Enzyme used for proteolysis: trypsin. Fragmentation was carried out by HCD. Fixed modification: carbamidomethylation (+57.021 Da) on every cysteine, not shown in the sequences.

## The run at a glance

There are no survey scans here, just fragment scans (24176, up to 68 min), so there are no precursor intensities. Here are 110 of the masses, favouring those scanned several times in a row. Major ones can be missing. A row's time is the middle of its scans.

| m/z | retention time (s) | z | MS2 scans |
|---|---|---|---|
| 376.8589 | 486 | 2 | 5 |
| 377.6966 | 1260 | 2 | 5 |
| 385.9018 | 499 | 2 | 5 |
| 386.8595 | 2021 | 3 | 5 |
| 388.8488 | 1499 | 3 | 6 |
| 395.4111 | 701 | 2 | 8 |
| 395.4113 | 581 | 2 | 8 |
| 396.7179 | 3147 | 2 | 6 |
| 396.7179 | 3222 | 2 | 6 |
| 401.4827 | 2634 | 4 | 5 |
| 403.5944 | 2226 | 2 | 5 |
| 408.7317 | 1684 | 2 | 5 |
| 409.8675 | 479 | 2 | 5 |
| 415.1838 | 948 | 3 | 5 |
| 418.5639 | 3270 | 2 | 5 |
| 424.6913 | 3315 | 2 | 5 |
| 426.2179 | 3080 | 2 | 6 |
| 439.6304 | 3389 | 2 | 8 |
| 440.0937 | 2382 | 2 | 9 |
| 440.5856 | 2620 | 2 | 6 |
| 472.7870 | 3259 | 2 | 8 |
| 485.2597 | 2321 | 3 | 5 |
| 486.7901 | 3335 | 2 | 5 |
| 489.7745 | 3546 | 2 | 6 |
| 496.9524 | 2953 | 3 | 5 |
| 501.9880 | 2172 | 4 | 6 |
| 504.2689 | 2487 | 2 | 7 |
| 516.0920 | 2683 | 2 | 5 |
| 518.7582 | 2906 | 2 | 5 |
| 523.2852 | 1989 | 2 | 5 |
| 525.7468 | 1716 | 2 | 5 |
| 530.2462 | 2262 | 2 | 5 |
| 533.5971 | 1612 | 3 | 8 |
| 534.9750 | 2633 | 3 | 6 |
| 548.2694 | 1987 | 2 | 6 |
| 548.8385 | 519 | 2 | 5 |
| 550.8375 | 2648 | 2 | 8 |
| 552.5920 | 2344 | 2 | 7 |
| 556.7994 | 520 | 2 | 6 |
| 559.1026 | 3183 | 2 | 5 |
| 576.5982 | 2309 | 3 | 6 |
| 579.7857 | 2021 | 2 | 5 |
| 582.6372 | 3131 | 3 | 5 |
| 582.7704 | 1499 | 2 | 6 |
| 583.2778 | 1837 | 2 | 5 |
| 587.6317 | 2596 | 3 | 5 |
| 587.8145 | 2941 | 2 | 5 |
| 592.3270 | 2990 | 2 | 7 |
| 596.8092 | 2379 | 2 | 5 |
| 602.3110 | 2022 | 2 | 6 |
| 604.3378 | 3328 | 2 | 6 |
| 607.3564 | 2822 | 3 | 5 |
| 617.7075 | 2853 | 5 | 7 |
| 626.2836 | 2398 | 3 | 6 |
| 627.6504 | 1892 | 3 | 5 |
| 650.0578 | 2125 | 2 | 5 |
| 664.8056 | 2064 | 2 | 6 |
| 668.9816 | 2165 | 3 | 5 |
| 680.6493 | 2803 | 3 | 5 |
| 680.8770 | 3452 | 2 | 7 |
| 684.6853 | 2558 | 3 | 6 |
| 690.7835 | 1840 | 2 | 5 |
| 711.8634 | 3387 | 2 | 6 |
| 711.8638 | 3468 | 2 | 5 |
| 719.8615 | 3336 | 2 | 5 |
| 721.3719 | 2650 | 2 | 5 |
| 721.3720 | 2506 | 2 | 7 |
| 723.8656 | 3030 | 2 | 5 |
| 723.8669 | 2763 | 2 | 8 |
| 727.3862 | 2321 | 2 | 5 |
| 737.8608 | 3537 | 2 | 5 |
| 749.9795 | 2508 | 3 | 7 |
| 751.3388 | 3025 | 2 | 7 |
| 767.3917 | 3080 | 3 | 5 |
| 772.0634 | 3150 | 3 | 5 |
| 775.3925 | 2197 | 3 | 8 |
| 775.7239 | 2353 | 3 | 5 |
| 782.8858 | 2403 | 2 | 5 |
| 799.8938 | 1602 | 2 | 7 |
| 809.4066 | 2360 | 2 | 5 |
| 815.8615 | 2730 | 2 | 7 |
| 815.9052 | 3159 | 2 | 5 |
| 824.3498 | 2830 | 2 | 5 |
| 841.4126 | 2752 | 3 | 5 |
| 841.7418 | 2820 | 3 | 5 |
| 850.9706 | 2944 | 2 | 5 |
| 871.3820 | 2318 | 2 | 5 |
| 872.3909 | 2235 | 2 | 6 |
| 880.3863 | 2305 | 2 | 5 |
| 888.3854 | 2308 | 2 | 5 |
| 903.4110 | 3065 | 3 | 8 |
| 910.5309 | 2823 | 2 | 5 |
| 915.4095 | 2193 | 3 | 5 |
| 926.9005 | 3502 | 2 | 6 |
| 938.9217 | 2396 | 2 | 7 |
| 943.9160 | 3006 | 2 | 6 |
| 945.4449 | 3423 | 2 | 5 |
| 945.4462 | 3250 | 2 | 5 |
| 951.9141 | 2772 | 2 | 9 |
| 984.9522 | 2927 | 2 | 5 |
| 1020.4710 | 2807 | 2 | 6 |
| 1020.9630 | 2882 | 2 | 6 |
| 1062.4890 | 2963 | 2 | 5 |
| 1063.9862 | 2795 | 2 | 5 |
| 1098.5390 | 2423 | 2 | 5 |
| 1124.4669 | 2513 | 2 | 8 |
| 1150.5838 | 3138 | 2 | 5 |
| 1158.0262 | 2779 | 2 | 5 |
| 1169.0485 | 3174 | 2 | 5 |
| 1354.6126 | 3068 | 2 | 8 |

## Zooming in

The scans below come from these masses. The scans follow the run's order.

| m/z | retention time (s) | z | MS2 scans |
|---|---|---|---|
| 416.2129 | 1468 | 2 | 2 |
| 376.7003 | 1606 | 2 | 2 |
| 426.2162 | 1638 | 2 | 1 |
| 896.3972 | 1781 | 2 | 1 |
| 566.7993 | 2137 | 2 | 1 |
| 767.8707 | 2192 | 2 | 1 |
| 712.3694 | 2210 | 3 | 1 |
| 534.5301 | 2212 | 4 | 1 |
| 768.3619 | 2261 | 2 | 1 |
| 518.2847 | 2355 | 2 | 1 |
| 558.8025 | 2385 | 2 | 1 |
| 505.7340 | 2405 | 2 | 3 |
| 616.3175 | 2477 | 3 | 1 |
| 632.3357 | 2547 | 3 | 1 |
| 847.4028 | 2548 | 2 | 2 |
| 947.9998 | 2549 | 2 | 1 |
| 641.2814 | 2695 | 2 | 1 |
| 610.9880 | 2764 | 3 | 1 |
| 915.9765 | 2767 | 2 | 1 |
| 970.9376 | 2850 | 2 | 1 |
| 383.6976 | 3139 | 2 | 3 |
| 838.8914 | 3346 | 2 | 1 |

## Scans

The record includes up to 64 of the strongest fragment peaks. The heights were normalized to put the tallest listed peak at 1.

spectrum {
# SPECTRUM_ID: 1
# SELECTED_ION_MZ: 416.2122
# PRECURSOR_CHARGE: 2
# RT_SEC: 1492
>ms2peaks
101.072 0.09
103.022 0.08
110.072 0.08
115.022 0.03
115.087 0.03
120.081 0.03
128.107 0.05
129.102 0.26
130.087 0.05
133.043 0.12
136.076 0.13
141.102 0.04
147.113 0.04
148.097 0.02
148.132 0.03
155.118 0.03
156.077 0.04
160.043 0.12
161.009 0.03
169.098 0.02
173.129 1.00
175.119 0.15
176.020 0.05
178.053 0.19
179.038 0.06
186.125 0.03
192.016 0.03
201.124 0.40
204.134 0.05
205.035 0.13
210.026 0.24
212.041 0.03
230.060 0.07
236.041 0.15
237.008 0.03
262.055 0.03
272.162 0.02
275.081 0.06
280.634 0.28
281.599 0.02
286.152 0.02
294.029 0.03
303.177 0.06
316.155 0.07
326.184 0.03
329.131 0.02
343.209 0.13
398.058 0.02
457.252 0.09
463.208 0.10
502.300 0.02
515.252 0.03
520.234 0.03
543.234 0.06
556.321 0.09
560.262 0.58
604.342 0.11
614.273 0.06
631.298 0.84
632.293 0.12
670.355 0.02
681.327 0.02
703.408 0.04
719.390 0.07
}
Shortlist: {"TVAPCQR": "strong"}
Assigned peaks:
- y1 +R, 175.119
- y2 +Q, 303.177
- y3 +C, 463.208
- y4 +P, 560.262
- y4++, 280.634
- y5 +A, 631.298
- y5++, 316.155
- b2 +TV, 201.124
- b3 +A, 272.162
- y2-NH3, 286.152
- y4-NH3, 543.234
- y5-NH3, 614.273
- a2, 173.129
- int. AP-CO, 141.102
- int. AP, 169.098
- int. APC, 329.131
- imm(Q), 101.072
- imm(C(cam)), 133.043

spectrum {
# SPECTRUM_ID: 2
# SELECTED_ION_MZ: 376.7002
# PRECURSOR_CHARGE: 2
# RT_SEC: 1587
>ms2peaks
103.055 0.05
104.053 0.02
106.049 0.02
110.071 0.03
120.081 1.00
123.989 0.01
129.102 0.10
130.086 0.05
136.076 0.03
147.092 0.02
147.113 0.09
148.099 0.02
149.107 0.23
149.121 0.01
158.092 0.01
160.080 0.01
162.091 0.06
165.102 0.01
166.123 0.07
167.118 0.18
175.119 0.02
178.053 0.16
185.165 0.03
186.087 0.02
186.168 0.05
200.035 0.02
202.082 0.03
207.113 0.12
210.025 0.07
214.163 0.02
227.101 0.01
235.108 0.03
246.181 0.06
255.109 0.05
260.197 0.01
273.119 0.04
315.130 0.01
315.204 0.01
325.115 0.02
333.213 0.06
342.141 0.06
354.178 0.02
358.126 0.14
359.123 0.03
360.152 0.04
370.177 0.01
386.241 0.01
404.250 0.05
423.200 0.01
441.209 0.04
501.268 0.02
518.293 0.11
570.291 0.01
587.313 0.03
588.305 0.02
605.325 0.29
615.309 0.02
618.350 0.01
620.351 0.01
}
Shortlist: {"FSNASVK": "very strong"}
Assigned peaks:
- y1 +K, 147.113
- y2 +V, 246.181
- y3 +S, 333.213
- y4 +A, 404.250
- y5 +N, 518.293
- y6 +S, 605.325
- b2 +FS, 235.108
- y1-H2O, 129.102
- y1-NH3, 130.086
- y3-H2O, 315.204
- y4-H2O, 386.241
- y5-NH3, 501.268
- y6-H2O, 587.313
- y6-NH3, 588.305
- a2, 207.113
- int. NA-CO, 158.092
- int. NA, 186.087
- int. SN, 202.082
- int. SNA-H2O, 255.109
- int. SNA, 273.119
- int. SNAS, 360.152
- imm(F), 120.081

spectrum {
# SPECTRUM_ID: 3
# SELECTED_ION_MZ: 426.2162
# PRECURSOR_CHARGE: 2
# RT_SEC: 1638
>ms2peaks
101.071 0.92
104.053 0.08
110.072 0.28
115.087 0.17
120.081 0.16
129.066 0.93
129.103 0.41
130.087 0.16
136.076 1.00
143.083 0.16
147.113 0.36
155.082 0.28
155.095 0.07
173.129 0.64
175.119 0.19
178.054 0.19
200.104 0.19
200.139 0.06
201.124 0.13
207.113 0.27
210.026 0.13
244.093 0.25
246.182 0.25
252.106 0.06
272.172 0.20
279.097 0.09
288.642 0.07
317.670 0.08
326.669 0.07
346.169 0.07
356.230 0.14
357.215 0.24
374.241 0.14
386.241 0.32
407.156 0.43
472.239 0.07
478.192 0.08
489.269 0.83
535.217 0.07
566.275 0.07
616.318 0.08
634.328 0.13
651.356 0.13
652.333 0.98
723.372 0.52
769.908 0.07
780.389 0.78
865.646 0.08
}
Shortlist: {"AGAYDQVK": "very strong"}
Assigned peaks:
- y1 +K, 147.113
- y2 +V, 246.182
- y3 +Q, 374.241
- y4 +D, 489.269
- y5 +Y, 652.333
- y5++, 326.669
- y6 +A, 723.372
- y7 +G, 780.389
- b2 +AG, 129.066
- b3 +A, 200.104
- b5 +YD, 478.192
- y1-H2O, 129.103
- y1-NH3, 130.087
- y3-H2O, 356.230
- y3-NH3, 357.215
- y4-NH3, 472.239
- y5-H2O, 634.328
- a2, 101.071
- int. DQ, 244.093
- int. YD, 279.097
- int. YDQ, 407.156
- imm(Y), 136.076

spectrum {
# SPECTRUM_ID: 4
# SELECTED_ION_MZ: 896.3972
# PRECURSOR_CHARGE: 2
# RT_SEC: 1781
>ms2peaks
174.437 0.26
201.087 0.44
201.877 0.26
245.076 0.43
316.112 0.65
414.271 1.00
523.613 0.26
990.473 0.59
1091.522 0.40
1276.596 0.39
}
Shortlist: {"AEDEAGQTGDSDTTPAVK": "strong"}
Assigned peaks:
- y4, 414.271
- y10, 990.473
- y11 +T, 1091.522
- y13 +GQ, 1276.596
- b2 +AE, 201.087
- b3 +D, 316.112
- int. ED, 245.076

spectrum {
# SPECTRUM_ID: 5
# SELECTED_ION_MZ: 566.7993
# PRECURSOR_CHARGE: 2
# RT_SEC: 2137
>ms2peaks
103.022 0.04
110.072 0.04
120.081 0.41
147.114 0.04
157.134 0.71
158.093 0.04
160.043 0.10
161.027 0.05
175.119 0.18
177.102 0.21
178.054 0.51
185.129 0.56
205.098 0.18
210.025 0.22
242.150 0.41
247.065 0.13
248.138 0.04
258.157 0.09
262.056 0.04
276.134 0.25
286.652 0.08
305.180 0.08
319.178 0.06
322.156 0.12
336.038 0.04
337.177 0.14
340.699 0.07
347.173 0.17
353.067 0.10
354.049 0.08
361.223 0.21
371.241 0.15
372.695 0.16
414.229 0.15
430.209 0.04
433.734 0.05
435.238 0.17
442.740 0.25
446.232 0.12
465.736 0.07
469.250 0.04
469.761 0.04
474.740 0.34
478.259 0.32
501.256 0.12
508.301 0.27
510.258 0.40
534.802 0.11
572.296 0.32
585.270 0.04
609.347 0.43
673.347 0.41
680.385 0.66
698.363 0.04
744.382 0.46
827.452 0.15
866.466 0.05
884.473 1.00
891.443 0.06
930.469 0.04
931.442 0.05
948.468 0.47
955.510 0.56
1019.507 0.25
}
Shortlist: {"IAGFATHLM[Oxidation]R": "very strong"}
Assigned peaks:
- y1 +R, 175.119
- y2 +M[Oxidation], 322.156
- y3 +L, 435.238
- y4 +H, 572.296
- y5 +T, 673.347
- y5++, 337.177
- y6 +A, 744.382
- y6++, 372.695
- y7 +F, 891.443
- y7++, 446.232
- y8 +G, 948.468
- y8++, 474.740
- y9 +A, 1019.507
- y9++, 510.258
- b2 +IA, 185.129
- b3 +G, 242.150
- b7, 698.363
- y1-NH3, 158.093
- y2-CH4SO, 258.157
- y3-CH4SO, 371.241
- y4-CH4SO, 508.301
- y5-CH4SO, 609.347
- y5-CH4SO++, 305.180
- y6-CH4SO, 680.385
- y7-CH4SO, 827.452
- y7-CH4SO++, 414.229
- y8-CH4SO, 884.473
- y8-H2O, 930.469
- y8-NH3, 931.442
- y8-CH4SO++, 442.740
- y8-H2O++, 465.736
- y9-CH4SO, 955.510
- y9-CH4SO++, 478.259
- y9-H2O++, 501.256
- a2, 157.134
- precursor-CH4SO++, 534.802
- int. GF-CO, 177.102
- int. GF, 205.098
- int. AGF, 276.134
- int. AGFA, 347.173
- imm(H), 110.072
- imm(F), 120.081

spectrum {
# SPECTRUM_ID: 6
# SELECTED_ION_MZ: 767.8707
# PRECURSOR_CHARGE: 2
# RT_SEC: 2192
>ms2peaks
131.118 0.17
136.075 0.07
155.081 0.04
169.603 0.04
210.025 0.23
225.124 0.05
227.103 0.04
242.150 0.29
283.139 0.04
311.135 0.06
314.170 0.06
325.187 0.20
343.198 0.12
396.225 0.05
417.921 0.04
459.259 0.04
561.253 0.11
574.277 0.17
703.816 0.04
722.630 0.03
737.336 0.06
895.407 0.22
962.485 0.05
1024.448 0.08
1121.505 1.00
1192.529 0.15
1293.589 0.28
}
Shortlist: {"LQTAPEGTYPNGMR": "very strong"}
Assigned peaks:
- y5, 574.277
- y6 +Y, 737.336
- y8 +GT, 895.407
- y9 +E, 1024.448
- y10 +P, 1121.505
- y10++, 561.253
- y11 +A, 1192.529
- y12 +T, 1293.589
- b2 +LQ, 242.150
- b3 +T, 343.198
- b2-NH3, 225.124
- b3-H2O, 325.187
- b4-H2O, 396.225
- int. PE, 227.103
- imm(Y), 136.075

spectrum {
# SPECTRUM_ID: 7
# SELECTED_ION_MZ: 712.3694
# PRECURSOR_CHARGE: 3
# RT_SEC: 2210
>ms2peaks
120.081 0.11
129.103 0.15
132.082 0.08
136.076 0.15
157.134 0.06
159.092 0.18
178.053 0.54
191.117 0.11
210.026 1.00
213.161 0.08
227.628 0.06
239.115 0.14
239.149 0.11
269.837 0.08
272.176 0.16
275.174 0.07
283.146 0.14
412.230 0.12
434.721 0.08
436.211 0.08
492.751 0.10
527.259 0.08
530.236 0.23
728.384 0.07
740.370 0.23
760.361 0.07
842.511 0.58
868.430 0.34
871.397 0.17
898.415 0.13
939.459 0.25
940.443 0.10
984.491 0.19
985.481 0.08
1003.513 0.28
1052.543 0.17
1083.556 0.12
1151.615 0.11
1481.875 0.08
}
Shortlist: {"THYQPSR[Deamidated]IVLAGAGGVDHQK": "strong"}
Assigned peaks:
- y2 +QK, 275.174
- y3 +H, 412.230
- y4 +D, 527.259
- y7 +GGV, 740.370
- y9 +GA, 868.430
- y9++, 434.721
- y10 +A, 939.459
- y11 +L, 1052.543
- y12 +V, 1151.615
- b2 +TH, 239.115
- b4 +YQ, 530.236
- b7 +PSR[Deamidated], 871.397
- b7++, 436.211
- b8 +I, 984.491
- b8++, 492.751
- b9 +V, 1083.556
- y1-H2O, 129.103
- imm(Y), 136.076

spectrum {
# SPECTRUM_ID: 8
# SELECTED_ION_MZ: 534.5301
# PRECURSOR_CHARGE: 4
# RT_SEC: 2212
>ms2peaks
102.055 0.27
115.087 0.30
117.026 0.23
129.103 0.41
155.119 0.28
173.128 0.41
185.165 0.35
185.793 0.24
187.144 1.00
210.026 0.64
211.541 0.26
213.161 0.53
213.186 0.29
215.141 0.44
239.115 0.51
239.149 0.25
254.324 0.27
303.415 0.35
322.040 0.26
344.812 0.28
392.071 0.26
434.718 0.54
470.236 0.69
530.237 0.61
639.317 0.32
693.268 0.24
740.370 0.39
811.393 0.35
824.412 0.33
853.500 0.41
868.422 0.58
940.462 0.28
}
Shortlist: {"THYQPSRIVLAGAGGVDHQK picked at isotope +1": "weak", "THYQ[Deamidated]PSRIVLAGAGGVDHQK": "very weak"}
Either deamidation, or the instrument picked a heavier isotope.
Assigned peaks for the leading candidate:
- y7, 740.370
- y9 +GA, 868.422
- y9++, 434.718
- y10++ +A, 470.236
- b2 +TH, 239.115
- b4 +YQ, 530.237
- y1-H2O, 129.103

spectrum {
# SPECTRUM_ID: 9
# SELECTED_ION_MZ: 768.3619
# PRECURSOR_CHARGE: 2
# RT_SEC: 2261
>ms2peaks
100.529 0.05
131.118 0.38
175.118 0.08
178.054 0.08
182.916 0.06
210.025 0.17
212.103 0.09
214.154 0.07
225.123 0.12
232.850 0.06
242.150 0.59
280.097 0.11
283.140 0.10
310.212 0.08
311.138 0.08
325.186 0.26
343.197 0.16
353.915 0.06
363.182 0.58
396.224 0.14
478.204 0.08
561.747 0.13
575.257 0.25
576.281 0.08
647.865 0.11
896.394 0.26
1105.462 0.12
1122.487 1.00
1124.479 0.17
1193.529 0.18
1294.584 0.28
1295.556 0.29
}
Relative to scan 6, the neutral mass is about 0.98 Da heavier. Shared peaks include that scan's b2 and b3. Moved by the same mass, divided by the ion's charge: scan 6's y5 to 575.257, y8 to 896.394, y10 to 1122.487, y10++ to 561.747, y11 to 1193.529.
Shortlist: {"LQTAPEGTYPN[Deamidated]GMR": "very strong"}
Assigned peaks:
- y1 +R, 175.118
- y3 +GM, 363.182
- y4 +N[Deamidated], 478.204
- y5 +P, 575.257
- y8 +GTY, 896.394
- y10 +PE, 1122.487
- y10++, 561.747
- y11 +A, 1193.529
- y12 +T, 1294.584
- b2 +LQ, 242.150
- b3 +T, 343.197
- y10-NH3, 1105.462
- b2-NH3, 225.123
- b3-H2O, 325.186
- b4-H2O, 396.224
- a2, 214.154

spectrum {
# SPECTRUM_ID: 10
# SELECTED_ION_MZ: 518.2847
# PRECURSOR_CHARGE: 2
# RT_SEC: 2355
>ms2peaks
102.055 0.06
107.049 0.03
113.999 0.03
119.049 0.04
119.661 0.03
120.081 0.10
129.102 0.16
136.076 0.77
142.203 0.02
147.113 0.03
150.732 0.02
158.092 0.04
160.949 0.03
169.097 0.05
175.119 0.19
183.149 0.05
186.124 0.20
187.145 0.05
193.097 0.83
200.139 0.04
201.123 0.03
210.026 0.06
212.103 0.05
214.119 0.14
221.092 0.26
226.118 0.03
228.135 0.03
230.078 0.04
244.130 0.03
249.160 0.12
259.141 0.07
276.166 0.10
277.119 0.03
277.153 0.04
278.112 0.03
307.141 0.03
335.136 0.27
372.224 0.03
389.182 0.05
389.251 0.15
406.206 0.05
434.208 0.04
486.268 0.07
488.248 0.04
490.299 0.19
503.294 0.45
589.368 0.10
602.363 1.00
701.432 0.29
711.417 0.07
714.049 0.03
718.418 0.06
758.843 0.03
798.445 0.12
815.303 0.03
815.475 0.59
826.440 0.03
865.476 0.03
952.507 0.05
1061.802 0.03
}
Shortlist: {"GYNVVNITR": "very strong"}
Assigned peaks:
- y1 +R, 175.119
- y2 +T, 276.166
- y3 +I, 389.251
- y4 +N, 503.294
- y5 +V, 602.363
- y6 +V, 701.432
- y7 +N, 815.475
- b2 +GY, 221.092
- b3 +N, 335.136
- b4 +V, 434.208
- y1-NH3, 158.092
- y2-NH3, 259.141
- y3-NH3, 372.224
- y4-NH3, 486.268
- y7-NH3, 798.445
- a2, 193.097
- a3, 307.141
- a4, 406.206
- int. NV-CO, 186.124
- int. NI-CO, 200.139
- int. NV, 214.119
- int. NI, 228.135
- int. YN, 278.112
- imm(Y), 136.076

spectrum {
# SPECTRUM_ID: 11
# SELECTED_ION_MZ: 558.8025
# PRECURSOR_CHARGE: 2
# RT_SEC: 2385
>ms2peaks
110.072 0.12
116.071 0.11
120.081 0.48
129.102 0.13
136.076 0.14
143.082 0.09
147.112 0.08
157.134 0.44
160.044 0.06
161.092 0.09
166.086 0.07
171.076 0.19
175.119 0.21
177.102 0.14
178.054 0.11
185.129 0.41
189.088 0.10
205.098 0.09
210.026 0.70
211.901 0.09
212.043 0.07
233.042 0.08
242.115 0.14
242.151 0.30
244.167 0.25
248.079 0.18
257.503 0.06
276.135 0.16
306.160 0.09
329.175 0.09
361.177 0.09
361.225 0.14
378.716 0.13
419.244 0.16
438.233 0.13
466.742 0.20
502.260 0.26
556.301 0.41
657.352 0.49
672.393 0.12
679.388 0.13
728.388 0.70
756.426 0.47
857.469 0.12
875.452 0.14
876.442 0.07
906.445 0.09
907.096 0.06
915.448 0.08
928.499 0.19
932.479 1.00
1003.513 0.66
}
Compared with scan 5, the neutral mass is about 15.99 Da lighter. Recurring here: scan 5's b2, b3 and y1. Shifted by that mass, divided by the ion's charge: that scan's y2 to 306.160, y3 to 419.244, y4 to 556.301, y5 to 657.352, y5++ to 329.175.
Shortlist: {"IAGFATHLMR": "very strong"}
Assigned peaks:
- y1 +R, 175.119
- y2 +M, 306.160
- y3 +L, 419.244
- y4 +H, 556.301
- y5 +T, 657.352
- y5++, 329.175
- y6 +A, 728.388
- y7 +F, 875.452
- y7++, 438.233
- y8 +G, 932.479
- y8++, 466.742
- y9 +A, 1003.513
- y9++, 502.260
- b2 +IA, 185.129
- b3 +G, 242.151
- y8-NH3, 915.448
- a2, 157.134
- int. GF-CO, 177.102
- int. GF, 205.098
- int. AGF, 276.135
- imm(H), 110.072
- imm(F), 120.081

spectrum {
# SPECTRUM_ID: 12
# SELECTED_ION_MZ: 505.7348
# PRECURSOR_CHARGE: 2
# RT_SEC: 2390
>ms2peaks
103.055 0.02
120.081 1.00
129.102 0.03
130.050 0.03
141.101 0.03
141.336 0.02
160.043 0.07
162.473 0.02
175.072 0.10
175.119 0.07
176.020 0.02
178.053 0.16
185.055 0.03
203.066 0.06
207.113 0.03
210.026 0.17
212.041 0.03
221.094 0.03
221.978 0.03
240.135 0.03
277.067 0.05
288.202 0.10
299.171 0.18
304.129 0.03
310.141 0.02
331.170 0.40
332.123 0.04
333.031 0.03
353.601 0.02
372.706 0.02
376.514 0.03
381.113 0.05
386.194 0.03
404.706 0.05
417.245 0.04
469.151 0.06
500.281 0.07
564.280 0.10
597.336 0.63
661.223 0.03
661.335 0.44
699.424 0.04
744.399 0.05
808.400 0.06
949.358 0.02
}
Shortlist: {"DSFPM[Oxidation]EIR": "strong", "DSFPM[Oxidation]ELR": "very weak"}
These differ only by I and L, which have the same mass.
Assigned peaks for the leading candidate:
- y1 +R, 175.119
- y2 +I, 288.202
- y3 +E, 417.245
- y4 +M[Oxidation], 564.280
- y5 +P, 661.335
- y5++, 331.170
- y6 +F, 808.400
- y6++, 404.706
- b2 +DS, 203.066
- y4-CH4SO, 500.281
- y5-CH4SO, 597.336
- y5-CH4SO++, 299.171
- y6-CH4SO, 744.399
- y6-CH4SO++, 372.706
- b2-H2O, 185.055
- b3-H2O, 332.123
- a2, 175.072
- imm(F), 120.081

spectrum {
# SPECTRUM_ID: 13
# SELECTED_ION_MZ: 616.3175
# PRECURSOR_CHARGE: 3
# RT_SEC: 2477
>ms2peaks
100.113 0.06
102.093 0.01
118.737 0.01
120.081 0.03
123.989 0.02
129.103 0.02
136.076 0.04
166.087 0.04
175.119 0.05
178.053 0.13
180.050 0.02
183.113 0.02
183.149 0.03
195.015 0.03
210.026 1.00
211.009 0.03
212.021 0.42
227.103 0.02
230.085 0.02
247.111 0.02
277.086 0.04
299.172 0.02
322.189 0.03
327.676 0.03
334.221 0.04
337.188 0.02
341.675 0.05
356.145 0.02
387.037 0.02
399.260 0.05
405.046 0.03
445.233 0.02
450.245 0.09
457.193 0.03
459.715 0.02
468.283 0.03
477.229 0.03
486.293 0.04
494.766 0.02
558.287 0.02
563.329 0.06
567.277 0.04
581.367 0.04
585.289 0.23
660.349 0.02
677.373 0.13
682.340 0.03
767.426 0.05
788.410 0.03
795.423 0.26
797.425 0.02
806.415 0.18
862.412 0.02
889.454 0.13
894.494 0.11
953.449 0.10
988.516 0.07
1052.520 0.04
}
Shortlist: {"KPEETPIVM[Oxidation]ENIQFR": "very strong"}
Assigned peaks:
- y1 +R, 175.119
- y2 +F, 322.189
- y3 +Q, 450.245
- y4 +I, 563.329
- y5 +N, 677.373
- y6 +E, 806.415
- y7 +M[Oxidation], 953.449
- y7++, 477.229
- y8 +V, 1052.520
- b5, 585.289
- b6 +P, 682.340
- b6++, 341.675
- b7 +I, 795.423
- b8 +V, 894.494
- y5-NH3, 660.349
- y6-H2O, 788.410
- y7-CH4SO, 889.454
- y7-CH4SO++, 445.233
- y8-CH4SO, 988.516
- b3-H2O, 337.188
- b5-H2O, 567.277
- a7, 767.426
- int. PEE, 356.145
- int. PEET, 457.193
- imm(F), 120.081

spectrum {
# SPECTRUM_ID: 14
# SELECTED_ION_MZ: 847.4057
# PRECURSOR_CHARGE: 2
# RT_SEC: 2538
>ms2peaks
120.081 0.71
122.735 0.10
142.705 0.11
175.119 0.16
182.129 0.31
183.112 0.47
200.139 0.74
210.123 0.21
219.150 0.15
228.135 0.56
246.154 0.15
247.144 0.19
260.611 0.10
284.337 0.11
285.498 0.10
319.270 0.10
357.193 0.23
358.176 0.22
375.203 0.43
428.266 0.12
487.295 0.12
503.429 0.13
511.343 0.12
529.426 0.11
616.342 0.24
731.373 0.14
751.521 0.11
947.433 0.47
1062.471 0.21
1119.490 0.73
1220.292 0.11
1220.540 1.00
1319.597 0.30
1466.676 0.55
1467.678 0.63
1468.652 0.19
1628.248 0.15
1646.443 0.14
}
Shortlist: {"QVFVTGDTDDEQLAR": "very strong"}
Assigned peaks:
- y1 +R, 175.119
- y2 +A, 246.154
- y4 +QL, 487.295
- y5 +E, 616.342
- y6 +D, 731.373
- y9 +DTD, 1062.471
- y10 +G, 1119.490
- y11 +T, 1220.540
- y12 +V, 1319.597
- y13 +F, 1466.676
- b2 +QV, 228.135
- b3 +F, 375.203
- b2-H2O, 210.123
- b3-H2O, 357.193
- b3-NH3, 358.176
- a2, 200.139
- int. VF-CO, 219.150
- int. VF, 247.144
- imm(F), 120.081
- y13 M+1, 1467.678

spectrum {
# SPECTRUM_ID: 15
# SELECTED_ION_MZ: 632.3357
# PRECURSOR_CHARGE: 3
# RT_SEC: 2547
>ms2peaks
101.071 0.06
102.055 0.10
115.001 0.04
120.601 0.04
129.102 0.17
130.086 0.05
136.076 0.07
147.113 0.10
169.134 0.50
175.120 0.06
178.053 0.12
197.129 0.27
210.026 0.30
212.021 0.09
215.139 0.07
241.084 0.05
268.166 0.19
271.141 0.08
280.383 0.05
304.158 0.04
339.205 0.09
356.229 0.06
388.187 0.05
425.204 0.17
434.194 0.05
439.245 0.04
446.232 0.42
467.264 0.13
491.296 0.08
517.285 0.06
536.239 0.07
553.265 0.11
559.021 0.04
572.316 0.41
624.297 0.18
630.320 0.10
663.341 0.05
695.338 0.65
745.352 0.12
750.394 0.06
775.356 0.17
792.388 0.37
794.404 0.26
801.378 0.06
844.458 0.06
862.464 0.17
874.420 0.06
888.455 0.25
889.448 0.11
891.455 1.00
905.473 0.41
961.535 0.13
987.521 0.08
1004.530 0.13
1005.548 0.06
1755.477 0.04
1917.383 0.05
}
Shortlist: {"KFTR[Deamidated]EEIVPVAAQYDK": "strong"}
Assigned peaks:
- y1 +K, 147.113
- y3 +YD, 425.204
- y4 +Q, 553.265
- y5 +A, 624.297
- y6 +A, 695.338
- y7 +V, 794.404
- y8 +P, 891.455
- y8++, 446.232
- b5, 663.341
- b6 +E, 792.388
- b7 +I, 905.473
- b8 +V, 1004.530
- y1-H2O, 129.102
- y1-NH3, 130.086
- y4-NH3, 536.239
- b6-NH3, 775.356
- b6-NH3++, 388.187
- b7-NH3, 888.455
- b8-NH3, 987.521
- int. VP-CO, 169.134
- int. VP, 197.129
- int. PVA, 268.166
- int. AAQ, 271.141
- int. PVAA, 339.205
- int. PVAAQ, 467.264
- int. PVAAQY, 630.320
- imm(Q), 101.071
- imm(E), 102.055
- imm(Y), 136.076

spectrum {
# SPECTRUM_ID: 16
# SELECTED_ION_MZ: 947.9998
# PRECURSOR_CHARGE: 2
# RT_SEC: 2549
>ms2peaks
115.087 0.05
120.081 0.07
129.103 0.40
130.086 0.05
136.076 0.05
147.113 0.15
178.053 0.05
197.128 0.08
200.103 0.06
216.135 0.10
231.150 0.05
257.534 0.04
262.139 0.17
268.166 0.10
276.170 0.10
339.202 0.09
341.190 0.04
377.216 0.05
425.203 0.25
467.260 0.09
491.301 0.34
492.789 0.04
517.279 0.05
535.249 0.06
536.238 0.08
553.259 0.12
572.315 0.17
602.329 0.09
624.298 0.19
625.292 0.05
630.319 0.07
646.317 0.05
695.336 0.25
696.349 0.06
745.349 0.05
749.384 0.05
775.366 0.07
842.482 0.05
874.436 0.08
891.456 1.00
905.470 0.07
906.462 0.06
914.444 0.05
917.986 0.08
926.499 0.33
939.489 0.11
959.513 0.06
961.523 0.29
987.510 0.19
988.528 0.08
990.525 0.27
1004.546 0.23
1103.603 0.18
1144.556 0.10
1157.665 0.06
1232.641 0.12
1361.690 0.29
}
Shortlist: {"KFTREEIVPVAAQYDK picked at isotope +1": "strong"}
Assigned peaks:
- y1 +K, 147.113
- y2 +D, 262.139
- y3 +Y, 425.203
- y4 +Q, 553.259
- y5 +A, 624.298
- y6 +A, 695.336
- y8 +PV, 891.456
- y9 +V, 990.525
- y10 +I, 1103.603
- y11 +E, 1232.641
- y12 +E, 1361.690
- b2 +KF, 276.170
- b3 +T, 377.216
- y1-H2O, 129.103
- y1-NH3, 130.086
- y4-H2O, 535.249
- y4-NH3, 536.238
- y8-NH3, 874.436
- int. VP, 197.128
- int. AQ, 200.103
- int. PVA, 268.166
- int. PVAA, 339.202
- int. PVAAQ, 467.260
- imm(F), 120.081
- imm(Y), 136.076

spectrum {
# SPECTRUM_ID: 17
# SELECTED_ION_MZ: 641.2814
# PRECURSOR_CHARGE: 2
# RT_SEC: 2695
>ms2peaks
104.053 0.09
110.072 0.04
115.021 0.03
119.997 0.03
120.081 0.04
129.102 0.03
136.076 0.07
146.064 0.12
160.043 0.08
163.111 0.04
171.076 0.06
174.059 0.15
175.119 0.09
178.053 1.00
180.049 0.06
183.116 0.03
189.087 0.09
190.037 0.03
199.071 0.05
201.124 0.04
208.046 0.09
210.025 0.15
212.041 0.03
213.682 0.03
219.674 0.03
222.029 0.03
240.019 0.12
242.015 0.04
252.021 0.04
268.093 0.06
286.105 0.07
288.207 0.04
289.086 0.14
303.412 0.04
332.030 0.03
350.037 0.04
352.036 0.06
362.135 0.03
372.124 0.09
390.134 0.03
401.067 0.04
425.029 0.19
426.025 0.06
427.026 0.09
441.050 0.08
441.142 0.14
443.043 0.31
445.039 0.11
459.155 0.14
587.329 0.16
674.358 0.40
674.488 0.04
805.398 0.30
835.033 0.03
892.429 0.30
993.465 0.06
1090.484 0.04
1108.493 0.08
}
Shortlist: {"[Acetyl]-MDTSMSGNQIR": "very strong"}
Assigned peaks:
- y1 +R, 175.119
- y2 +I, 288.207
- y5 +GNQ, 587.329
- y6 +S, 674.358
- y7 +M, 805.398
- y8 +S, 892.429
- y9 +T, 993.465
- y10 +D, 1108.493
- b1 +[Acetyl]-M, 174.059
- b2 +D, 289.086
- b3 +T, 390.134
- y10-H2O, 1090.484
- b3-H2O, 372.124
- b4-H2O, 459.155
- a1, 146.064
- a3, 362.135
- imm(M), 104.053

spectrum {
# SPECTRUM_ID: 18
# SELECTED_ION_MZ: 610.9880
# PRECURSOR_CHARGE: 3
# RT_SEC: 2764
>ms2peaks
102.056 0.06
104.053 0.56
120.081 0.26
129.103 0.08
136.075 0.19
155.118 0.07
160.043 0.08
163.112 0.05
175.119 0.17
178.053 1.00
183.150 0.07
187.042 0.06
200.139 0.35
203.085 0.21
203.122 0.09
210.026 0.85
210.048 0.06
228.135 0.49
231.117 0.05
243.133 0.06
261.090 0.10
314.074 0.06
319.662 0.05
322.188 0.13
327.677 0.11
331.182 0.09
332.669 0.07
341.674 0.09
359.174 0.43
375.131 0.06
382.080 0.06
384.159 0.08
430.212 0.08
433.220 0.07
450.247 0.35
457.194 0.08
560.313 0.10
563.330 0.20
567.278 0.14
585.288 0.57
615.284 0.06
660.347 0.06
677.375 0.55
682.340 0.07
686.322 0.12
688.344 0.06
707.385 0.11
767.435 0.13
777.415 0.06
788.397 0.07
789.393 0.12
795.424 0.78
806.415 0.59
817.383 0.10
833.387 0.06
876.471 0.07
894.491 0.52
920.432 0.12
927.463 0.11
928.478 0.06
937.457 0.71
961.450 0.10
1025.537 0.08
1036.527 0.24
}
Relative to scan 13, this peptide measures about 15.99 Da lighter. The peaks in common include scan 13's b7, b8, y1, y2, y3, y4, y5 and y6. Shifted by that mass: that scan's y7 to 937.457, y8 to 1036.527.
Shortlist: {"KPEETPIVMENIQFR": "very strong"}
Assigned peaks:
- y1 +R, 175.119
- y2 +F, 322.188
- y3 +Q, 450.247
- y4 +I, 563.330
- y5 +N, 677.375
- y6 +E, 806.415
- y7 +M, 937.457
- y8 +V, 1036.527
- b5, 585.288
- b6 +P, 682.340
- b6++, 341.674
- b7 +I, 795.424
- b8 +V, 894.491
- b9 +M, 1025.537
- y3-NH3, 433.220
- y5-NH3, 660.347
- y6-NH3, 789.393
- y7-NH3, 920.432
- b5-H2O, 567.278
- b6-H2O++, 332.669
- b7-H2O, 777.415
- a7, 767.435
- int. NI-CO, 200.139
- int. VM-CO, 203.122
- int. NI, 228.135
- int. VM, 231.117
- int. ME, 261.090
- int. MEN, 375.131
- int. PEET, 457.194
- imm(E), 102.056
- imm(M), 104.053
- imm(F), 120.081

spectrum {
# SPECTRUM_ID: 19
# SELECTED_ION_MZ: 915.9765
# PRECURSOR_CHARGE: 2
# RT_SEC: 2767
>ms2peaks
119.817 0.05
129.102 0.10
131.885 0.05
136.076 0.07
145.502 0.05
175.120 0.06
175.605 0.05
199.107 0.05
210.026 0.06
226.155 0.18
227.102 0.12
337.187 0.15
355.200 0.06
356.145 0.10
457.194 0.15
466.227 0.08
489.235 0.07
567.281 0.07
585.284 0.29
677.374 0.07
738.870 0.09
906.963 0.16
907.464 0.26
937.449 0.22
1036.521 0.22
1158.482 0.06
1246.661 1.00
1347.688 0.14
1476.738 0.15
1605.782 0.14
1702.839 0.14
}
Same neutral mass as scan 18, at another charge and at about the same time. Recurring here: scan 18's b5, y1, y5, y7 and y8.
Shortlist: {"KPEETPIVMENIQFR": "very strong"}
Assigned peaks:
- y1 +R, 175.120
- y5, 677.374
- y7 +ME, 937.449
- y8 +V, 1036.521
- y10 +PI, 1246.661
- y11 +T, 1347.688
- y12 +E, 1476.738
- y12++, 738.870
- y13 +E, 1605.782
- y14 +P, 1702.839
- b2 +KP, 226.155
- b3 +E, 355.200
- b5 +ET, 585.284
- b3-H2O, 337.187
- b4-H2O, 466.227
- b5-H2O, 567.281
- precursor-H2O++, 906.963
- precursor-NH3++, 907.464
- int. TP, 199.107
- int. PE, 227.102
- int. PEE, 356.145
- int. PEET, 457.194

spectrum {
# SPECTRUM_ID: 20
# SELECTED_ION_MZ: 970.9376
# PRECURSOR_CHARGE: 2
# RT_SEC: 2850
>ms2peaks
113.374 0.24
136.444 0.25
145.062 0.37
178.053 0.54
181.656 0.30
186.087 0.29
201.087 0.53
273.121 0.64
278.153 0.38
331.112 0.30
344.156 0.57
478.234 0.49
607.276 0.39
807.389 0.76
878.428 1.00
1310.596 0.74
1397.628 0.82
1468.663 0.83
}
Shortlist: {"AESGQASGNNFASLEEAMK": "very strong"}
Assigned peaks:
- y2 +MK, 278.153
- y4 +EA, 478.234
- y5 +E, 607.276
- y7 +SL, 807.389
- y8 +A, 878.428
- y12, 1310.596
- y13 +S, 1397.628
- y14 +A, 1468.663
- b2 +AE, 201.087
- int. SG, 145.062
- int. GQ, 186.087
- int. SGQ, 273.121
- int. SGQA, 344.156

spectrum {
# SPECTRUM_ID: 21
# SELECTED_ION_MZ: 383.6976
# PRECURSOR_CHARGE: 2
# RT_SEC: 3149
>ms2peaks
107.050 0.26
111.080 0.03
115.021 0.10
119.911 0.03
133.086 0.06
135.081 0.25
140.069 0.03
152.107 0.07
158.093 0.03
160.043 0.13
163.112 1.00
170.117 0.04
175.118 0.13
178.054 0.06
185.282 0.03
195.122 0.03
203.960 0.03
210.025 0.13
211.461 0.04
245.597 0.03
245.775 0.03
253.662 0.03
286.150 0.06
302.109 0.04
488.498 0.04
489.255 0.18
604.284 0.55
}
Shortlist: not identified

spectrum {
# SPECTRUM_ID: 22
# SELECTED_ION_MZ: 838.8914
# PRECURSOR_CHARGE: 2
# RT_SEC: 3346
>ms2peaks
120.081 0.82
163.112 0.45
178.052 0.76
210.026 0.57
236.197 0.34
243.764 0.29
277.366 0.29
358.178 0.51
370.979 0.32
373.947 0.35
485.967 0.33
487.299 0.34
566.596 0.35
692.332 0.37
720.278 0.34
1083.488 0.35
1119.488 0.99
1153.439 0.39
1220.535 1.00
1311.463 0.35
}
Relative to scan 14, the neutral mass is about 17.03 Da lighter. Shared peaks include scan 14's y4, y10 and y11. Moved by the same mass: that scan's b3 to 358.178.
Shortlist: {"[Gln->pyro-Glu]-QVFVTGDTDDEQLAR": "strong"}
Assigned peaks:
- y4, 487.299
- y10, 1119.488
- y11 +T, 1220.535
- b3 +[Gln->pyro-Glu]-QVF, 358.178
- imm(F), 120.081

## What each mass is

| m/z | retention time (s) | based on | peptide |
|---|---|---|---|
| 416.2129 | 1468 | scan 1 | TVAPCQR |
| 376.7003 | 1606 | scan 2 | FSNASVK |
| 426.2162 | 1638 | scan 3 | AGAYDQVK |
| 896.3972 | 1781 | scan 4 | AEDEAGQTGDSDTTPAVK |
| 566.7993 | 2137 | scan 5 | IAGFATHLM[Oxidation]R |
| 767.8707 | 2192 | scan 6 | LQTAPEGTYPNGMR |
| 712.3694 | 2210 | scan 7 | THYQPSR[Deamidated]IVLAGAGGVDHQK |
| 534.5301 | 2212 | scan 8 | THYQPSRIVLAGAGGVDHQK picked at isotope +1 (uncertain) |
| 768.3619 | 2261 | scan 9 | LQTAPEGTYPN[Deamidated]GMR |
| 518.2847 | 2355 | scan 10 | GYNVVNITR |
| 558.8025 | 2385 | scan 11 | IAGFATHLMR |
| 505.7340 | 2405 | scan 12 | DSFPM[Oxidation]EIR |
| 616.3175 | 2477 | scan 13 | KPEETPIVM[Oxidation]ENIQFR |
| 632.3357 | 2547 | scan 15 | KFTR[Deamidated]EEIVPVAAQYDK |
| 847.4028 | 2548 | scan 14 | QVFVTGDTDDEQLAR |
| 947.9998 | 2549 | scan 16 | KFTREEIVPVAAQYDK picked at isotope +1 |
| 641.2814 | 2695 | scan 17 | [Acetyl]-MDTSMSGNQIR |
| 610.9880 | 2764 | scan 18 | KPEETPIVMENIQFR |
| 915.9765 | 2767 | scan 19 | KPEETPIVMENIQFR |
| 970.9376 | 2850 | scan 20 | AESGQASGNNFASLEEAMK |
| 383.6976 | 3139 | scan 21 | no label |
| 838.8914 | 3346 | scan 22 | [Gln->pyro-Glu]-QVFVTGDTDDEQLAR |